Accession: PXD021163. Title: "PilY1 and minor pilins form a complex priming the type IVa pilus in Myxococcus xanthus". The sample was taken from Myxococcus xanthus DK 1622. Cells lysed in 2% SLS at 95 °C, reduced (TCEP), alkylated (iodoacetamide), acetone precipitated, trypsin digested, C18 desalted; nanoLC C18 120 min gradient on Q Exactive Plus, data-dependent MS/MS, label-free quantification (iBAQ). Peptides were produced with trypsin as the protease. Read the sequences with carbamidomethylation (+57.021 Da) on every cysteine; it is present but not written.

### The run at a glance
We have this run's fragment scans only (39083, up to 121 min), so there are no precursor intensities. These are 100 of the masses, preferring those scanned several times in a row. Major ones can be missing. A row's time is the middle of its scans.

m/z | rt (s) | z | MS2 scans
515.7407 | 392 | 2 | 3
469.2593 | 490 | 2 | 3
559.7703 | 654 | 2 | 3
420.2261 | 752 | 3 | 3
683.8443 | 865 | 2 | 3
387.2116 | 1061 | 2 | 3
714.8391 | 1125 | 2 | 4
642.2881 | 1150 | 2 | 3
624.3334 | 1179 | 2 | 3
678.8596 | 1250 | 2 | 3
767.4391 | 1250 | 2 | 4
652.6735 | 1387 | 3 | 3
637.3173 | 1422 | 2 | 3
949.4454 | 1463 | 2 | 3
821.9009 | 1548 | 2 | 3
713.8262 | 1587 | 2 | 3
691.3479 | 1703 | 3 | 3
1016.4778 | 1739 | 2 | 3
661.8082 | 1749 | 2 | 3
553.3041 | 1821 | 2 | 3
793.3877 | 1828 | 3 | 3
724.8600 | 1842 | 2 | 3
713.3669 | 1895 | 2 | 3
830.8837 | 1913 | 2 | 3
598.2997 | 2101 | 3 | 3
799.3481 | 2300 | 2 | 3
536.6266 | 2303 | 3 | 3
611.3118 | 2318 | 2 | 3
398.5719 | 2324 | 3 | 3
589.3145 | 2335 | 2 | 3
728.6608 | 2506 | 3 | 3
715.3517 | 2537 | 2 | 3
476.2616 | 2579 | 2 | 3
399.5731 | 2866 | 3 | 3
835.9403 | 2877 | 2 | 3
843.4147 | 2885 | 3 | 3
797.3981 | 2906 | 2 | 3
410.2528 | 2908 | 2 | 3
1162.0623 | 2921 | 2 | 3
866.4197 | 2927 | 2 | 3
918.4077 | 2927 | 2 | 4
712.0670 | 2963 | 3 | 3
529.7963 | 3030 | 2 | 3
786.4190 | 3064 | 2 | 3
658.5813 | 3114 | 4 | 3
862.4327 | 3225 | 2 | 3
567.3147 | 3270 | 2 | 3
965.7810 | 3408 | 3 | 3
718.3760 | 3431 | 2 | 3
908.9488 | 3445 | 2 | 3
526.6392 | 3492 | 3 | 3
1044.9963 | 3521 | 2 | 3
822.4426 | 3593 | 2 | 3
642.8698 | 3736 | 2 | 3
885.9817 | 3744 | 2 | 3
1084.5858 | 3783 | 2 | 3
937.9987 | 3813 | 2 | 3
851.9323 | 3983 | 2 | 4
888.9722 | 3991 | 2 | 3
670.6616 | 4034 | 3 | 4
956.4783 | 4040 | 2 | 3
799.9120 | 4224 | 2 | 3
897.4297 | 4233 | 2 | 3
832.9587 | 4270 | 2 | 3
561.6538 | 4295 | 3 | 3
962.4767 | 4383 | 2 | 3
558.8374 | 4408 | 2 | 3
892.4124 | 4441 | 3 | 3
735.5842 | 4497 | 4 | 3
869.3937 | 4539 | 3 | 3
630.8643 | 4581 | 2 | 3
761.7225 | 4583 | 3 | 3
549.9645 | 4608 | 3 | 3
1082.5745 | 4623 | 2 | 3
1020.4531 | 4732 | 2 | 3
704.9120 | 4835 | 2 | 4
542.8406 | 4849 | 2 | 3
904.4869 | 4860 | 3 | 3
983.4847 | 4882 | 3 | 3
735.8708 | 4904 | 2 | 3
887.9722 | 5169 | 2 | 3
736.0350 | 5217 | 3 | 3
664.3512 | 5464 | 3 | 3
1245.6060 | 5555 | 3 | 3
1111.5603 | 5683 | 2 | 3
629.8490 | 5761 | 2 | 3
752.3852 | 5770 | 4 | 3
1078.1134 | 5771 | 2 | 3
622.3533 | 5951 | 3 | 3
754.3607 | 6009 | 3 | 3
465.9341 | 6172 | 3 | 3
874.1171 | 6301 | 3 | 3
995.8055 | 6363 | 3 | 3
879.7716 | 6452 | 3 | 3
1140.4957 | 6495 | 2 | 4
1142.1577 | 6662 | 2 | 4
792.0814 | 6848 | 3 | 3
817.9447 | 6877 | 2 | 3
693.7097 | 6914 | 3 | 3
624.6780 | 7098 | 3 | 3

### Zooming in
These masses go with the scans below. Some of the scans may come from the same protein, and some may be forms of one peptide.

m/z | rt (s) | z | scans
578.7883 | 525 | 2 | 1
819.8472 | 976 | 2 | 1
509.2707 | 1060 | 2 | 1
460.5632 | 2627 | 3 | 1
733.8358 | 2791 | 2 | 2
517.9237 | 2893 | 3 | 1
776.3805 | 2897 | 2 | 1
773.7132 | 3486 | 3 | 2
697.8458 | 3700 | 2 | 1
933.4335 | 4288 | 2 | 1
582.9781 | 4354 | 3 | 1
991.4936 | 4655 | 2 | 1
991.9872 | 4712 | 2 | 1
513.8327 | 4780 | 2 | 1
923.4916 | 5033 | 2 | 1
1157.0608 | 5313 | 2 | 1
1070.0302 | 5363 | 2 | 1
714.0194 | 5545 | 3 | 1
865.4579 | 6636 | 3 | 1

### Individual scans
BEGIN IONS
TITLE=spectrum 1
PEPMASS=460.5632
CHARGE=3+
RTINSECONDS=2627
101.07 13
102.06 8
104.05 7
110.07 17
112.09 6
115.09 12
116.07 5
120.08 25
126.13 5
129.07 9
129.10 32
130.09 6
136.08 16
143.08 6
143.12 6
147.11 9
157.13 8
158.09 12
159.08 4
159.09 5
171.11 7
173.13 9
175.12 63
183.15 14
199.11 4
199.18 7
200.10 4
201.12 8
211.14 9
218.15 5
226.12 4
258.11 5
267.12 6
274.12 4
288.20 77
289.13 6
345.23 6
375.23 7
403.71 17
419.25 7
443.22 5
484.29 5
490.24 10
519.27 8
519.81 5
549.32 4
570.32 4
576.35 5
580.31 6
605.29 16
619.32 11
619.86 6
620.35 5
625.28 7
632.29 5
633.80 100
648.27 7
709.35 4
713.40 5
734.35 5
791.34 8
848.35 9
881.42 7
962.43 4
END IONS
First choice: IGGDRFDAEIMR [confident]
Peak annotations: 633.80 [y11^2], 175.12 [y1], 120.08 [Imm-F], 605.29 [y10^2], 158.09 [y1-17], 619.32 [y5], 490.24 [internal-RFDA], 519.27 [y8^2], 102.06 [Imm-E], 419.25 [y3], 625.28 [y11-17^2], 171.11 [b2], 104.05 [Imm-M], 881.42 [y7], 112.09 [Imm-R-17], 143.12 [a2], 289.13 [y2-17], 734.35 [y6]

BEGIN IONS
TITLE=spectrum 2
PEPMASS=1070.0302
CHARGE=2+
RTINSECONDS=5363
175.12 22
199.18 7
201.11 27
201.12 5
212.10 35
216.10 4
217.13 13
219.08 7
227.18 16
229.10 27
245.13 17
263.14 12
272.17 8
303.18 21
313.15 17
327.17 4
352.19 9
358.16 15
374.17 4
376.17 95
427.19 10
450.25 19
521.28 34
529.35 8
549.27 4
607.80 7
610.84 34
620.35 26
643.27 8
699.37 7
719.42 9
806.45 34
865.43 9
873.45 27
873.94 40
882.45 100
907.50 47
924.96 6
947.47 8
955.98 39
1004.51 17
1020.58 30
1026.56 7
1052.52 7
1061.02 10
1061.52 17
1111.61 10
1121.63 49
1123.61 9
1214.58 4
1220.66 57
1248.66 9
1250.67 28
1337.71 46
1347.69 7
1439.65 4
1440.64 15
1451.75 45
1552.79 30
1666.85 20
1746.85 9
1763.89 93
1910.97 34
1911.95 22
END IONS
First choice: MPFPNTNSETLTSVVAFGAR [confident]
Peak annotations: 882.45 [y17^2], 376.17 [b3], 1763.89 [y17], 1121.63 [y11], 907.50 [y9], 1337.71 [y13], 1451.75 [y14], 873.94 [y17-17^2], 955.98 [y18^2], 212.10 [internal-PN], 521.28 [y5], 1910.97 [y18], 806.45 [y8], 1020.58 [y10], 1552.79 [y15], 1250.67 [y12], 229.10 [b2], 201.11 [a2], 873.45 [y17-18^2], 620.35 [y6], 175.12 [y1], 303.18 [y3], 1666.85 [y16], 450.25 [y4], 1004.51 [y19^2], 313.15 [internal-PNT], 1061.52 [parent-17^2], 245.13 [internal-PF], 358.16 [b3-18], 217.13 [internal-PF-28], 1061.02 [parent-18^2], 427.19 [internal-PNTN], 719.42 [y7], 1746.85 [y17-17], 947.47 [y18-17^2], 643.27 [internal-PNTNSE], 216.10 [internal-NT]
Likely interfering peptide: APSAAATAQTTSGVASADVSELPPLGPDDLGALR (3+), giving 327.17 [b4], 529.35 [y5], 1026.56 [y10], 1123.61 [y11], 1220.66 [y12]

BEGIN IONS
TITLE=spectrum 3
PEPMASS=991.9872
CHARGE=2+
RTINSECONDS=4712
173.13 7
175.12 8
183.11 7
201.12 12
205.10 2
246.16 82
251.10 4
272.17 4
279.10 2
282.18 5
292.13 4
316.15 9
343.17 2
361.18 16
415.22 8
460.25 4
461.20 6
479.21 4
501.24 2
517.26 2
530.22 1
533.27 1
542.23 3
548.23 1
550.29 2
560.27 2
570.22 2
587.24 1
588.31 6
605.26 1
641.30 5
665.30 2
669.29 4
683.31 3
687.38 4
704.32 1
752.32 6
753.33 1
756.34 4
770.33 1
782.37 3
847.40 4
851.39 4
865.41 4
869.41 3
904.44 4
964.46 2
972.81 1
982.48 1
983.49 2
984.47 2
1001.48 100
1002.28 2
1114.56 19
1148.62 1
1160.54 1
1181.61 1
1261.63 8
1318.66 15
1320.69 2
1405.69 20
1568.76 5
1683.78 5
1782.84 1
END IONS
First choice: VTVDYSGFLPGCVQVN(+0.98)AR [confident]
Peak annotations: 1001.48 [y9], 246.16 [y2], 1405.69 [y13], 1114.56 [y10], 361.18 [y3], 1318.66 [y12], 201.12 [b2], 316.15 [internal-TVD], 415.22 [b4], 1261.63 [y11], 175.12 [y1], 173.13 [a2], 183.11 [b2-18], 588.31 [y5], 282.18 [b3-18], 1568.76 [y14], 1683.78 [y15], 641.30 [internal-PGCVQV], 904.44 [y8], 851.39 [b8-18], 479.21 [internal-TVDY], 251.10 [internal-YS], 460.25 [y4], 847.40 [y7], 687.38 [y6], 292.13 [internal-SGF], 869.41 [b8], 984.47 [y9-17], 343.17 [y3-18], 279.10 [internal-DY], 501.24 [y9^2], 560.27 [b5-18], 205.10 [internal-GF], 1782.84 [y16], 982.48 [b9], 704.32 [b7-18]

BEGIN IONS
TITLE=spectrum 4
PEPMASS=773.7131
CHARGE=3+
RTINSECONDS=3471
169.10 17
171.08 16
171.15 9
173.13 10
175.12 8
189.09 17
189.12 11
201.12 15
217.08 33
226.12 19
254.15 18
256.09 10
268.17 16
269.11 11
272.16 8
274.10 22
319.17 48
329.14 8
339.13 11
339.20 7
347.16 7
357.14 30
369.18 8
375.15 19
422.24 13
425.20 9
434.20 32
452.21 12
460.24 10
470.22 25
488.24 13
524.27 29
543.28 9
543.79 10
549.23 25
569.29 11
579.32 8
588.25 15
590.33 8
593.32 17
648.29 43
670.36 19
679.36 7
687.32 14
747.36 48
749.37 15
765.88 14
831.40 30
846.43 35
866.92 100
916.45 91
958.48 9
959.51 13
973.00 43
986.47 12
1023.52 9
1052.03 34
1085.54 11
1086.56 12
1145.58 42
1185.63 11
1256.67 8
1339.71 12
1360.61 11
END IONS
First choice: TDGTLVAMNRNGEIVVVDDSGR isolated at M+1 [probable]
Peak annotations: 747.36 [y7], 319.17 [y3], 648.29 [y6], 1145.58 [y11], 846.43 [y8], 217.08 [b2], 434.20 [y4], 357.14 [b4-18], 470.22 [b5-18], 549.23 [y5], 274.10 [b3], 375.15 [b4], 254.15 [internal-GTL-18], 189.09 [a2], 488.24 [b5], 959.51 [y9], 569.29 [b6-18], 460.24 [a5], 256.09 [b3-18], 272.16 [internal-GTL], 175.12 [y1], 347.16 [a4]

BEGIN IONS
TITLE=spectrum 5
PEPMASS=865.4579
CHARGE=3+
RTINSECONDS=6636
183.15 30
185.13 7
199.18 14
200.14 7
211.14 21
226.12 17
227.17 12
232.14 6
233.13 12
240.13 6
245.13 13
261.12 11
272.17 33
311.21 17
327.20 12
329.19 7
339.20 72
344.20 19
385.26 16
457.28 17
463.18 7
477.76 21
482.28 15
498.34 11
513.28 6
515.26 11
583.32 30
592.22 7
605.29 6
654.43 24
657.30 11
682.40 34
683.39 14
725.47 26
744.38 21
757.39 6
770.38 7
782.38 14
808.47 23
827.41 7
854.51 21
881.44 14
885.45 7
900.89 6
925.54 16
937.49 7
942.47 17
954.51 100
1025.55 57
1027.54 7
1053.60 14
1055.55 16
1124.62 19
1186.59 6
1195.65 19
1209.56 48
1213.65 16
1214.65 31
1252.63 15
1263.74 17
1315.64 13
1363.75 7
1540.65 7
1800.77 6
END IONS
First choice: WTGGIGPSALSFGPAAVAPLFDIHGR [probable]
Peak annotations: 954.51 [y8], 339.20 [internal-PAAV], 1025.55 [y9], 744.38 [y6], 477.76 [y8^2], 1124.62 [y10], 1195.65 [y11], 226.12 [internal-GPA], 482.28 [y4], 515.26 [b5], 1363.75 [y13], 937.49 [y8-17], 827.41 [b9], 513.28 [y9^2], 240.13 [internal-PAA], 232.14 [y2]

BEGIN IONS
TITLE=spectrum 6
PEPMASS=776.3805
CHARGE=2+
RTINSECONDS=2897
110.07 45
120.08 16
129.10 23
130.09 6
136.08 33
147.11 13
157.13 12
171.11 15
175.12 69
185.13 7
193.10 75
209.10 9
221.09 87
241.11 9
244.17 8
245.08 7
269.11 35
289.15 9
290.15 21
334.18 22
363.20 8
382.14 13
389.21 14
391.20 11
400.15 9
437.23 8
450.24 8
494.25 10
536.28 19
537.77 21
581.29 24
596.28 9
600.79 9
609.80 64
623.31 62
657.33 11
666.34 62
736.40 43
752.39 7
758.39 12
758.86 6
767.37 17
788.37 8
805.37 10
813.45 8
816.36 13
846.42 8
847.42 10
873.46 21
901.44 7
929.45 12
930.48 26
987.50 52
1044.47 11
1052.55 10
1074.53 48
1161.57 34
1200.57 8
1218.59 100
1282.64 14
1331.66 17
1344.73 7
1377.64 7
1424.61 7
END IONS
First choice: GYLGSSGGHLSFVDR [confident]
Peak annotations: 1218.59 [y12], 221.09 [b2], 193.10 [a2], 175.12 [y1], 609.80 [y12^2], 623.31 [y5], 666.34 [y13^2], 987.50 [y9], 1074.53 [y10], 110.07 [Imm-H], 736.40 [y6], 1161.57 [y11], 136.08 [Imm-Y], 930.48 [y8], 581.29 [y11^2], 334.18 [b3], 290.15 [y2], 873.46 [y7], 537.77 [y10^2], 536.28 [y4], 1331.66 [y13], 767.37 [parent-18^2], 120.08 [Imm-F], 171.11 [internal-LG], 389.21 [y3], 816.36 [b9], 929.45 [b10], 391.20 [b4], 657.33 [y13-18^2], 494.25 [y9^2], 600.79 [y12-18^2], 437.23 [y7^2], 1200.57 [y12-18], 788.37 [a9], 363.20 [a4], 1377.64 [b14]

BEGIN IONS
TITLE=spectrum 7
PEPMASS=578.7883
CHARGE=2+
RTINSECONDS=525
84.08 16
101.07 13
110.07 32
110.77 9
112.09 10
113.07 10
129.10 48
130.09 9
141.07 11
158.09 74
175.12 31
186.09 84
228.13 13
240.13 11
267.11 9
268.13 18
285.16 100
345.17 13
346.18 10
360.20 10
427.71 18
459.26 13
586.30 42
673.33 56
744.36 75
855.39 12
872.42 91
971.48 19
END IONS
First choice: NAVQASPEGQR [confident]
Peak annotations: 285.16 [b3], 872.42 [y8], 186.09 [b2], 744.36 [y7], 158.09 [a2], 673.33 [y6], 586.30 [y5], 175.12 [y1], 971.48 [y9], 268.13 [b3-17], 427.71 [y8-18^2], 228.13 [internal-VQ], 101.07 [Imm-Q], 855.39 [y8-17], 112.09 [Imm-R-17], 360.20 [y3]

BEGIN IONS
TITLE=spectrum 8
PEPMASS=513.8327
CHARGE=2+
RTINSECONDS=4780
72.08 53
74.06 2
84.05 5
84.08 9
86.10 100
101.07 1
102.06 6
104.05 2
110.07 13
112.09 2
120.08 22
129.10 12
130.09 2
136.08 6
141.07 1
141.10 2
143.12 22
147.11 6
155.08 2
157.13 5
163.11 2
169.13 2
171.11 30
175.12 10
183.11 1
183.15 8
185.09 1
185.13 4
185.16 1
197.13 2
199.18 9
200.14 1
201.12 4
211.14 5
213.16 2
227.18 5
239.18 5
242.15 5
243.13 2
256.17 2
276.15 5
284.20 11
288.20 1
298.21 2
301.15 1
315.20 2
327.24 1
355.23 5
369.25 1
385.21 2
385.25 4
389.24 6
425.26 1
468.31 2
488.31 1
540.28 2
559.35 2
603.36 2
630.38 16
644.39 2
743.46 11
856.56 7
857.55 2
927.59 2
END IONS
First choice: VALLAAVLEK [confident]
Peak annotations: 86.10 [Imm-L/I], 72.08 [Imm-V], 171.11 [b2], 143.12 [a2], 630.38 [y6], 129.10 [y1-18], 284.20 [b3], 743.46 [y7], 84.08 [Imm-K-17], 199.18 [internal-LL-28], 856.56 [y8], 389.24 [y3], 147.11 [y1], 102.06 [Imm-E], 157.13 [internal-AL-28], 84.05 [Imm-E-18], 276.15 [y2], 227.18 [internal-LL], 242.15 [internal-AAV], 355.23 [internal-LAAV], 185.13 [internal-AL], 559.35 [y5], 213.16 [internal-VL], 927.59 [y9], 298.21 [internal-ALL], 130.09 [y1-17], 256.17 [internal-LAA], 243.13 [internal-LE], 468.31 [b5], 369.25 [internal-ALLA], 488.31 [y4], 185.16 [internal-VL-28]

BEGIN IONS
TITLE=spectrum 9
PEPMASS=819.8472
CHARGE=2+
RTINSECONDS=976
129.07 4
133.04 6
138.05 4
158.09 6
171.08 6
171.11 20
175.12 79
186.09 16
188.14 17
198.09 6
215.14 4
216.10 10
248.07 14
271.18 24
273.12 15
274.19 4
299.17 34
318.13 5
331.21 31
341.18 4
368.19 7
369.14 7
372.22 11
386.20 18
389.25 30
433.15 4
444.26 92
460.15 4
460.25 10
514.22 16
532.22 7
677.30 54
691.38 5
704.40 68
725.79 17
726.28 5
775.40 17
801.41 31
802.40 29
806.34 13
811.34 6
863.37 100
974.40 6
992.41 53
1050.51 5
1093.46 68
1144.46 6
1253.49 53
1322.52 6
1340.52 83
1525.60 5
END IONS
First choice: LGQSCTEGEGCEGVR [confident]
Peak annotations: 863.37 [y8], 1340.52 [y12], 175.12 [y1], 1093.46 [y10], 677.30 [y6], 1253.49 [y11], 992.41 [y9], 299.17 [b3], 331.21 [y3], 271.18 [a3], 171.11 [b2], 386.20 [b4], 725.79 [y13-18^2], 186.09 [internal-GQ], 273.12 [internal-GQS], 248.07 [internal-SC], 806.34 [y7], 216.10 [internal-QS], 460.25 [y4], 368.19 [b4-18], 811.34 [parent-17^2], 974.40 [y9-18], 198.09 [internal-QS-18], 158.09 [y1-17], 133.04 [Imm-C(cam)], 1322.52 [y12-18], 1525.60 [y14], 726.28 [y13-17^2], 274.19 [y2], 433.15 [internal-GQSC]

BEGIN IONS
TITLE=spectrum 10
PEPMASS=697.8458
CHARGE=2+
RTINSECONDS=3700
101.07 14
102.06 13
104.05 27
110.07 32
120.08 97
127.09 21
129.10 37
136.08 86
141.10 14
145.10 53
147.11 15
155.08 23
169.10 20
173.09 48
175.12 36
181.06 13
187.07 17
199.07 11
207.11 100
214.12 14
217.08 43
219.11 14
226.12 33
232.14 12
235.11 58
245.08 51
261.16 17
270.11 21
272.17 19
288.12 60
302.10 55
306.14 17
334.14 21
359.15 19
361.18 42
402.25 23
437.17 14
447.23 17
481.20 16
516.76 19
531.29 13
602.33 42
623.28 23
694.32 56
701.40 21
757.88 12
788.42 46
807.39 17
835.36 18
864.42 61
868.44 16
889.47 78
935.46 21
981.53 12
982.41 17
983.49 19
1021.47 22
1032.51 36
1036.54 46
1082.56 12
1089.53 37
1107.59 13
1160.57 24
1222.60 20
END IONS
First choice: TADAFTSVAEGLGR [probable]
Peak annotations: 120.08 [Imm-F], 889.47 [y9], 288.12 [b3], 145.10 [a2], 173.09 [b2], 788.42 [y8], 1036.54 [y10], 602.33 [y6], 175.12 [y1], 402.25 [y4], 155.08 [b2-18], 334.14 [internal-DAF], 270.11 [b3-18], 701.40 [y7], 1222.60 [y12], 359.15 [b4], 187.07 [internal-AD], 219.11 [internal-AF], 102.06 [Imm-E], 531.29 [y5], 1107.59 [y11], 232.14 [y2]

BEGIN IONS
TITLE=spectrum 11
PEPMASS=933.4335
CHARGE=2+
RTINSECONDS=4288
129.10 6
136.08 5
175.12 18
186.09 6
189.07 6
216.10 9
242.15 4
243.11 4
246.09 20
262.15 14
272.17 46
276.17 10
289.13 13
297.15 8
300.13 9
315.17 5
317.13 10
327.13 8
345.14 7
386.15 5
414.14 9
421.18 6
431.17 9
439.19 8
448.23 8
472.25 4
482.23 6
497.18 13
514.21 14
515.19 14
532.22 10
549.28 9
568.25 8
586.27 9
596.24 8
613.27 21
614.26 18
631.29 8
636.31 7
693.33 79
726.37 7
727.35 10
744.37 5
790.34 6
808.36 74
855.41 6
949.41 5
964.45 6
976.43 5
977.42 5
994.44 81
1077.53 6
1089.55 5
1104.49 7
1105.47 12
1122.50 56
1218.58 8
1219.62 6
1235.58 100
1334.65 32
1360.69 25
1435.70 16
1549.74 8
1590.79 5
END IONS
First choice: MGGANTVLQWN(+0.98)GSTWSR [confident]
Peak annotations: 1235.58 [y10], 994.44 [y8], 693.33 [y6], 808.36 [y7], 1122.50 [y9], 1334.65 [y11], 613.27 [b7-18], 246.09 [b3], 614.26 [b7-17], 175.12 [y1], 1435.70 [y12], 514.21 [b6-18], 515.19 [b6-17], 262.15 [y2], 289.13 [a4], 1105.47 [y9-17], 727.35 [b8-17], 317.13 [b4], 532.22 [b6], 431.17 [b5], 300.13 [internal-GGAN], 216.10 [internal-NT], 414.14 [b5-17], 549.28 [y4], 448.23 [y3], 1549.74 [y13], 631.29 [b7], 297.15 [internal-NTV-18], 636.31 [y5], 1104.49 [y9-18], 726.37 [b8-18], 790.34 [y7-18], 186.09 [internal-AN], 189.07 [b2], 855.41 [b9-17], 315.17 [internal-NTV], 977.42 [y8-17], 744.37 [b8], 976.43 [y8-18], 243.11 [internal-GAN], 242.15 [internal-LQ]

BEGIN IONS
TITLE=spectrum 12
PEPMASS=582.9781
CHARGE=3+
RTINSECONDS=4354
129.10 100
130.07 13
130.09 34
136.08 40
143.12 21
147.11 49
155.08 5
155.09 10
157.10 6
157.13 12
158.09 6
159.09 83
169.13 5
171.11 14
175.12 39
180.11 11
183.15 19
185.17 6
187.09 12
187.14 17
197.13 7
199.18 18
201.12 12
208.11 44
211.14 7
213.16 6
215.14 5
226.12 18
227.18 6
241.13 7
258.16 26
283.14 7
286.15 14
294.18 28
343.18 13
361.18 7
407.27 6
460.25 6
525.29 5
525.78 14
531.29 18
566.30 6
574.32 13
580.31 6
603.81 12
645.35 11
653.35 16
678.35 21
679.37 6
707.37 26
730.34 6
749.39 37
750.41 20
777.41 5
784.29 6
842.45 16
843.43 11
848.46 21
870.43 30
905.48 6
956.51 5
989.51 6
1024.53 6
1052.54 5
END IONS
First choice: GVWVVN(+0.98)DKVAFAVGER [probable]
Peak annotations: 129.10 [a2], 159.09 [Imm-W], 175.12 [y1], 749.39 [y7], 678.35 [y6], 848.46 [y8], 531.29 [y5], 653.35 [y12^2], 286.15 [y2-18], 343.18 [b3], 603.81 [y11^2], 361.18 [y3], 460.25 [y4], 158.09 [y1-17], 157.10 [b2], 1052.54 [b10-17]

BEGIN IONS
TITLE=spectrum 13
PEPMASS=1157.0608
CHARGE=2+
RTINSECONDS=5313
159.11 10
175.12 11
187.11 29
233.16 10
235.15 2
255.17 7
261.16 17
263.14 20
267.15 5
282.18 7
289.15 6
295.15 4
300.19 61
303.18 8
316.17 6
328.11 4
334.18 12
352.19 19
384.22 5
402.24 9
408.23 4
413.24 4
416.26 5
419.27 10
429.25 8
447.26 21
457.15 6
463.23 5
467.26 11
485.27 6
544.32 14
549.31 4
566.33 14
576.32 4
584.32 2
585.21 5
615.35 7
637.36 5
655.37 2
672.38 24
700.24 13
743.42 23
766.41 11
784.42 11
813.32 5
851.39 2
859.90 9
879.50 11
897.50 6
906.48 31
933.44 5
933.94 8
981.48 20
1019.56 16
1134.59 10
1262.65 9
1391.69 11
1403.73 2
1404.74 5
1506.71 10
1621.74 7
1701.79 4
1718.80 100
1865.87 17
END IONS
First choice: SVLFFPDDEQDIYAGAGAIQR isolated at M+1 [confident]
Peak annotations: 1718.80 [y16], 300.19 [b3], 906.48 [y9], 187.11 [b2], 672.38 [y7], 743.42 [y8], 447.26 [b4], 261.16 [internal-LF], 1865.87 [y17], 1019.56 [y10], 544.32 [y5], 700.24 [internal-PDDEQD], 1391.69 [y13], 175.12 [y1], 1134.59 [y11], 159.11 [a2], 233.16 [internal-LF-28], 419.27 [a4], 1506.71 [y14], 1262.65 [y12], 859.90 [y16^2], 933.94 [y17^2 M+1], 429.25 [b4-18], 303.18 [y2], 282.18 [b3-18], 1621.74 [y15], 615.35 [y6], 457.15 [internal-PDDE], 416.26 [y3], 585.21 [internal-PDDEQ], 933.44 [y17^2], 267.15 [internal-FF-28], 576.32 [b5-18], 408.23 [internal-LFF], 328.11 [internal-PDD], 1701.79 [y16-17], 295.15 [internal-FF], 851.39 [y16-17^2]

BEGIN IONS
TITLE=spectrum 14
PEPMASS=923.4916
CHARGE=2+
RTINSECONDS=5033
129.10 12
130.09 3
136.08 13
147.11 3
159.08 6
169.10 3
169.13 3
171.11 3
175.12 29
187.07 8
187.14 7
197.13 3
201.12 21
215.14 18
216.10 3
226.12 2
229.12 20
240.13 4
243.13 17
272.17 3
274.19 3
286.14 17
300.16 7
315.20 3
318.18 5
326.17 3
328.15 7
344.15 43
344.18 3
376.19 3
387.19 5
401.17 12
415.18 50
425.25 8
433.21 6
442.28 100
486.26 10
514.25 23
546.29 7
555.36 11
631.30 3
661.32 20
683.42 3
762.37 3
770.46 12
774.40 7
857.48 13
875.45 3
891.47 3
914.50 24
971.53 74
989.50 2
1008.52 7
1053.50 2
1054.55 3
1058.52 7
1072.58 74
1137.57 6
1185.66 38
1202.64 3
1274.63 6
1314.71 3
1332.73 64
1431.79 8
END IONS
First choice: DIDAVFLTGGSSQIPAVR [confident]
Peak annotations: 442.28 [y4], 971.53 [y10], 1072.58 [y11], 1332.73 [y13], 415.18 [b4], 344.15 [b3], 1185.66 [y12], 175.12 [y1], 914.50 [y9], 514.25 [b5], 201.12 [a2], 229.12 [b2], 661.32 [b6], 215.14 [internal-LT], 286.14 [internal-DAV], 857.48 [y8], 770.46 [y7], 555.36 [y5], 486.26 [a5], 425.25 [y4-17], 187.07 [internal-DA], 1431.79 [y14], 1058.52 [b11-18], 300.16 [internal-IDA], 187.14 [internal-LT-28], 774.40 [b7], 159.08 [internal-TG], 433.21 [internal-DAVF], 387.19 [a4], 318.18 [internal-AVF], 1314.71 [y13-18], 274.19 [y2], 216.10 [internal-SQ], 169.10 [internal-PA], 171.11 [internal-AV], 683.42 [y6], 197.13 [internal-LT-18], 875.45 [b8], 989.50 [b10]

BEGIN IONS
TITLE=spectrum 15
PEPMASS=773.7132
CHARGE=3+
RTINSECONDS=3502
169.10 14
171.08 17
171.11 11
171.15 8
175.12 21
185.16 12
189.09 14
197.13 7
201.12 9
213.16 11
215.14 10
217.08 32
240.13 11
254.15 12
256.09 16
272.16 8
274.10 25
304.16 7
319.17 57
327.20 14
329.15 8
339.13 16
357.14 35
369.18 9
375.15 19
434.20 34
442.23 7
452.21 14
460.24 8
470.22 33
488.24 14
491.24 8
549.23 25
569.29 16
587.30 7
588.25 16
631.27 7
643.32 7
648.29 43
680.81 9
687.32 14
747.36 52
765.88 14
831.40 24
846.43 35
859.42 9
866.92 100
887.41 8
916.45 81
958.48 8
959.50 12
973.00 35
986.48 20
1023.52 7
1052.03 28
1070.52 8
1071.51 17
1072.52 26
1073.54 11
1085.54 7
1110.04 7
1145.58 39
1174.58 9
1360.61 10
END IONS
First choice: TDGTLVAMNRNGEIVVVDDSGR isolated at M+1 [probable]
Peak annotations: 319.17 [y3], 747.36 [y7], 648.29 [y6], 1145.58 [y11], 846.43 [y8], 357.14 [b4-18], 434.20 [y4], 470.22 [b5-18], 217.08 [b2], 1072.52 [b21^2], 274.10 [b3], 549.23 [y5], 175.12 [y1], 375.15 [b4], 256.09 [b3-18], 569.29 [b6-18], 189.09 [a2], 488.24 [b5], 254.15 [internal-GTL-18], 185.16 [internal-LV-28], 171.11 [internal-VA], 213.16 [internal-LV], 215.14 [internal-TL], 460.24 [a5], 272.16 [internal-GTL], 631.27 [y6-17], 197.13 [internal-TL-18], 587.30 [b6]

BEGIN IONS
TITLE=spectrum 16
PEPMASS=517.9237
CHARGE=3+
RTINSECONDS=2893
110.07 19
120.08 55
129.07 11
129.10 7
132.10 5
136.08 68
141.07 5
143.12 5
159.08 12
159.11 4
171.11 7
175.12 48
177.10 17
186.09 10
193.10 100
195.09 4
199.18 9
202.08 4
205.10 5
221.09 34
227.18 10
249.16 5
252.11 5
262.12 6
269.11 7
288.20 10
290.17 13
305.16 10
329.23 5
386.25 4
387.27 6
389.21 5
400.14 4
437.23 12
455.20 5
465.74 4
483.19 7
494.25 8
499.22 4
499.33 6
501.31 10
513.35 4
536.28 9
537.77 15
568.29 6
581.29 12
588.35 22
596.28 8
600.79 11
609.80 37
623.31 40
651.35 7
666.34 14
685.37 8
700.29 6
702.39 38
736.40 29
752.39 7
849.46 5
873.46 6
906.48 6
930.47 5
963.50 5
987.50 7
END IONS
The same neutral mass as scan 6, in a different charge state and at about the same time. The peaks in common include scan 6's y7^2, y8, y9, y9^2, y10^2, y11^2, y12^2 and y13^2.
First choice: GYLGSSGGHLSFVDR [confident]
Peak annotations: 193.10 [a2], 136.08 [Imm-Y], 120.08 [Imm-F], 175.12 [y1], 623.31 [y5], 609.80 [y12^2], 221.09 [b2], 736.40 [y6], 110.07 [Imm-H], 537.77 [y10^2], 666.34 [y13^2], 581.29 [y11^2], 437.23 [y7^2], 600.79 [y12-18^2], 536.28 [y4], 494.25 [y9^2], 171.11 [internal-LG], 987.50 [y9], 873.46 [y7], 143.12 [internal-LG-28], 389.21 [y3], 930.47 [y8], 252.11 [internal-GGH], 465.74 [y8^2], 202.08 [internal-SGG], 195.09 [internal-GH]

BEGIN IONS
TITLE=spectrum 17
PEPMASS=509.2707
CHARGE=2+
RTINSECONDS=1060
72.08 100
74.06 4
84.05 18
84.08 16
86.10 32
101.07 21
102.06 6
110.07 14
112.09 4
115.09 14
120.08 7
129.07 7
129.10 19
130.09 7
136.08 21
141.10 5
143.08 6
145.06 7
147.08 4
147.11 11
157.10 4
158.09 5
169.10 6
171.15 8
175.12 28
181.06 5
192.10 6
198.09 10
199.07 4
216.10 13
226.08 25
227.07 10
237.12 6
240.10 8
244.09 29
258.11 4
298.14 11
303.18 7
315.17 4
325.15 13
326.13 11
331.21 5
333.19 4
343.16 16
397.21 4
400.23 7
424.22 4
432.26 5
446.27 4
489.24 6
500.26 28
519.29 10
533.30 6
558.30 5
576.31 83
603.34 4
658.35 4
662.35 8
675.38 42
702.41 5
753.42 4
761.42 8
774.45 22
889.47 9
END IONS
First choice: QDVVGSTGVR [confident]
Peak annotations: 72.08 [Imm-V], 576.31 [y6], 675.38 [y7], 244.09 [b2], 500.26 [parent-18^2], 175.12 [y1], 226.08 [b2-18], 774.45 [y8], 101.07 [a1], 129.10 [internal-VG-28], 84.05 [Imm-Q-17], 343.16 [b3], 216.10 [a2], 325.15 [b3-18], 326.13 [b3-17], 519.29 [y5], 227.07 [b2-17], 889.47 [y9], 145.06 [internal-GS], 331.21 [y3], 158.09 [y1-17], 432.26 [y4], 558.30 [y6-18], 315.17 [a3], 74.06 [Imm-T], 424.22 [b4-18], 112.09 [Imm-R-17], 157.10 [internal-VG], 658.35 [y7-17]

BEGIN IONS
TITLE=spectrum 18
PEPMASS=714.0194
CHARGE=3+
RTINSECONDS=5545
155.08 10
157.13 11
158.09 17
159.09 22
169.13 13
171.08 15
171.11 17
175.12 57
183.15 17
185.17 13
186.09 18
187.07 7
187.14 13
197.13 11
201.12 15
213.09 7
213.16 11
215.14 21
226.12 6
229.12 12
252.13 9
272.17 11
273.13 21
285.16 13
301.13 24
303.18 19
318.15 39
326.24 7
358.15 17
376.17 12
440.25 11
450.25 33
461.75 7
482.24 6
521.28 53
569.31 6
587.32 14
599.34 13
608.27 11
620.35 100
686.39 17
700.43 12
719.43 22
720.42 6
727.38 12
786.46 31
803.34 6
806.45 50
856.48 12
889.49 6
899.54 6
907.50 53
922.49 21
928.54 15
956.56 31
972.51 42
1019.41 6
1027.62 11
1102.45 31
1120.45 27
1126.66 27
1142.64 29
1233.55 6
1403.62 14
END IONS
Against scan 2, this peptide measures about 0.99 Da heavier. Recurring here: scan 2's b3, y1, y3, y4, y5, y6, y8 and y9.
First choice: MPFPNTN(+0.98)SETLTSVVAFGAR [possible] or MPFPN(+0.98)TNSETLTSVVAFGAR [possible]
The peaks do not settle the modification site.
Peak annotations (top candidate): 620.35 [y6], 175.12 [y1], 521.28 [y5], 907.50 [y9], 806.45 [y8], 450.25 [y4], 1102.45 [b10-18], 215.14 [internal-TL], 303.18 [y3], 171.11 [internal-VA], 158.09 [y1-17], 1403.62 [b13-18], 187.14 [internal-TL-28], 376.17 [b3], 197.13 [internal-TL-18], 889.49 [y9-18], 1233.55 [b11], 1019.41 [b9], 803.34 [b7]

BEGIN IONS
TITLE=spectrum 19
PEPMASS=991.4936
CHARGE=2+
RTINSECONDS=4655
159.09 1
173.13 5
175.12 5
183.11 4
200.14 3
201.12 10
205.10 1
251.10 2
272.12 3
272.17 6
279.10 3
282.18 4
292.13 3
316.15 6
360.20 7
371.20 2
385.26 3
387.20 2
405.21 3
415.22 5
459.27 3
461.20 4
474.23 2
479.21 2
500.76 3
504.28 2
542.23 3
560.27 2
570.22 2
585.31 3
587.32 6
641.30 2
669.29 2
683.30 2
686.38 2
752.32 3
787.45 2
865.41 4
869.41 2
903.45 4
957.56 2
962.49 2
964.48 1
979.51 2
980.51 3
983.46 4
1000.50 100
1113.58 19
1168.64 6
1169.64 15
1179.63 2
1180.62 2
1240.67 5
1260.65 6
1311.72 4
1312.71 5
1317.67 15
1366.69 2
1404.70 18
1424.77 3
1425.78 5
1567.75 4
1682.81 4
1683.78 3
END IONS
Compared with scan 3, the neutral mass is about 0.99 Da lighter. Shared peaks include that scan's b2, b4, b8 and y1. Moved by the same mass: scan 3's y3 to 360.20, y4 to 459.27, y5 to 587.32, y8 to 903.45, y9 to 1000.50.
First choice: VTVDYSGFLPGCVQVNAR [confident]
Peak annotations: 1000.50 [y9], 1113.58 [y10], 1404.70 [y13], 1317.67 [y12], 201.12 [b2], 360.20 [y3], 316.15 [internal-TVD], 587.32 [y5], 1260.65 [y11], 175.12 [y1], 173.13 [a2], 415.22 [b4], 903.45 [y8], 1682.81 [y15], 282.18 [b3-18], 183.11 [b2-18], 459.27 [y4], 405.21 [internal-SGFL], 279.10 [internal-DY], 292.13 [internal-SGF], 500.76 [y9^2], 479.21 [internal-TVDY], 251.10 [internal-YS], 869.41 [b8], 560.27 [b5-18], 964.48 [b9-18], 205.10 [internal-GF]

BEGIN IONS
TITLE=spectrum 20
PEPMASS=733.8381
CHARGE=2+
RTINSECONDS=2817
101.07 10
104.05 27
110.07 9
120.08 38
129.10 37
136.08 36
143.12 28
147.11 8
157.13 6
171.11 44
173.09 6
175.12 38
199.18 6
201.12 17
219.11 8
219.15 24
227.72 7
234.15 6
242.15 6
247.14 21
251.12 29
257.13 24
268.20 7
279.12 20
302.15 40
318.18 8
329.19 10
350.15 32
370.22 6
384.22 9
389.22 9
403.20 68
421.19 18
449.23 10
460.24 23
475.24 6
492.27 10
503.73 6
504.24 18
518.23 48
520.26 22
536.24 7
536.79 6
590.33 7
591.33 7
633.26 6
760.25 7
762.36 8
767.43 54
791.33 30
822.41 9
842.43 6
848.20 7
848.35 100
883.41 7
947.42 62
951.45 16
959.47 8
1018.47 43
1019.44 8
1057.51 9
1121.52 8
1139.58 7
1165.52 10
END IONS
First choice: AVMFAVGGTDN(+0.98)GGNR [confident]
Peak annotations: 848.35 [y9], 403.20 [y4], 947.42 [y10], 518.23 [y5], 171.11 [b2], 1018.47 [y11], 302.15 [b3], 120.08 [Imm-F], 175.12 [y1], 350.15 [internal-MFA], 791.33 [y8], 251.12 [internal-MF-28], 143.12 [a2], 104.05 [Imm-M], 520.26 [b5], 279.12 [internal-MF], 492.27 [a5], 449.23 [b4], 1165.52 [y12], 219.11 [internal-FA], 318.18 [internal-FAV], 633.26 [y6]

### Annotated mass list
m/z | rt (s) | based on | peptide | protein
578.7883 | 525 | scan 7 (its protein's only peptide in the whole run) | NAVQASPEGQR | histidine kinase (Q1D4Q1) (rests on one peptide)
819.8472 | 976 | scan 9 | LGQSCTEGEGCEGVR | Lipoprotein (Q1CXU8)
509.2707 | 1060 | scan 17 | QDVVGSTGVR | Heat shock protein, Hsp70 family (Q1DE04)
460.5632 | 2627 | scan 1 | IGGDRFDAEIMR | Heat shock protein, Hsp70 family (Q1DE04)
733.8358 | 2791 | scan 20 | AVMFAVGGTDN(+0.98)GGNR | Lipoprotein (Q1CXU8)
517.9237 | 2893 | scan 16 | GYLGSSGGHLSFVDR | Lipoprotein (Q1CXU8)
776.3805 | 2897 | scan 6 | GYLGSSGGHLSFVDR | Lipoprotein (Q1CXU8)
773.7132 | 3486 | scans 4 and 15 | TDGTLVAMNRNGEIVVVDDSGR isolated at M+1 | rpoC
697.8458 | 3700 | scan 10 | TADAFTSVAEGLGR | Heat shock protein, Hsp70 family (Q1DE04)
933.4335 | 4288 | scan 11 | MGGANTVLQWN(+0.98)GSTWSR | Lipoprotein (Q1CXU8)
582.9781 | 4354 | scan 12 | GVWVVN(+0.98)DKVAFAVGER | Lipoprotein (Q1CXU8)
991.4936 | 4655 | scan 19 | VTVDYSGFLPGCVQVNAR | Lipoprotein (Q1CXU8)
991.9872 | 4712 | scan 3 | VTVDYSGFLPGCVQVN(+0.98)AR | Lipoprotein (Q1CXU8)
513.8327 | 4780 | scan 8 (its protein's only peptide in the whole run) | VALLAAVLEK | radA (rests on one peptide)
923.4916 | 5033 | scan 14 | DIDAVFLTGGSSQIPAVR | Heat shock protein, Hsp70 family (Q1DE04)
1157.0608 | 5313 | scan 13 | SVLFFPDDEQDIYAGAGAIQR isolated at M+1 | Heat shock protein, Hsp70 family (Q1DE04)
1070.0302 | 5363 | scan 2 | MPFPNTNSETLTSVVAFGAR | Lipoprotein (Q1CXU8)
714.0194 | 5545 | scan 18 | MPFPNTN(+0.98)SETLTSVVAFGAR (site uncertain) | Lipoprotein (Q1CXU8)
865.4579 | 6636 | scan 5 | WTGGIGPSALSFGPAAVAPLFDIHGR | Lipoprotein (Q1CXU8)

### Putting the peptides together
- Scans 1, 10, 13, 14 and 17: 5 peptides of Heat shock protein, Hsp70 family (MXAN_0858, Q1DE04). These scans cover residues 37-57, 203-224, 367-384 and 398-411 of its 418 residues.
- Scans 2, 3, 5, 6, 9, 11, 12, 16, 18, 19 and 20: 8 peptides of Lipoprotein (MXAN_6658, Q1CXU8). These scans cover residues 27-44, 172-186, 446-460, 508-533, 536-550 and 580-632 of its 687 residues.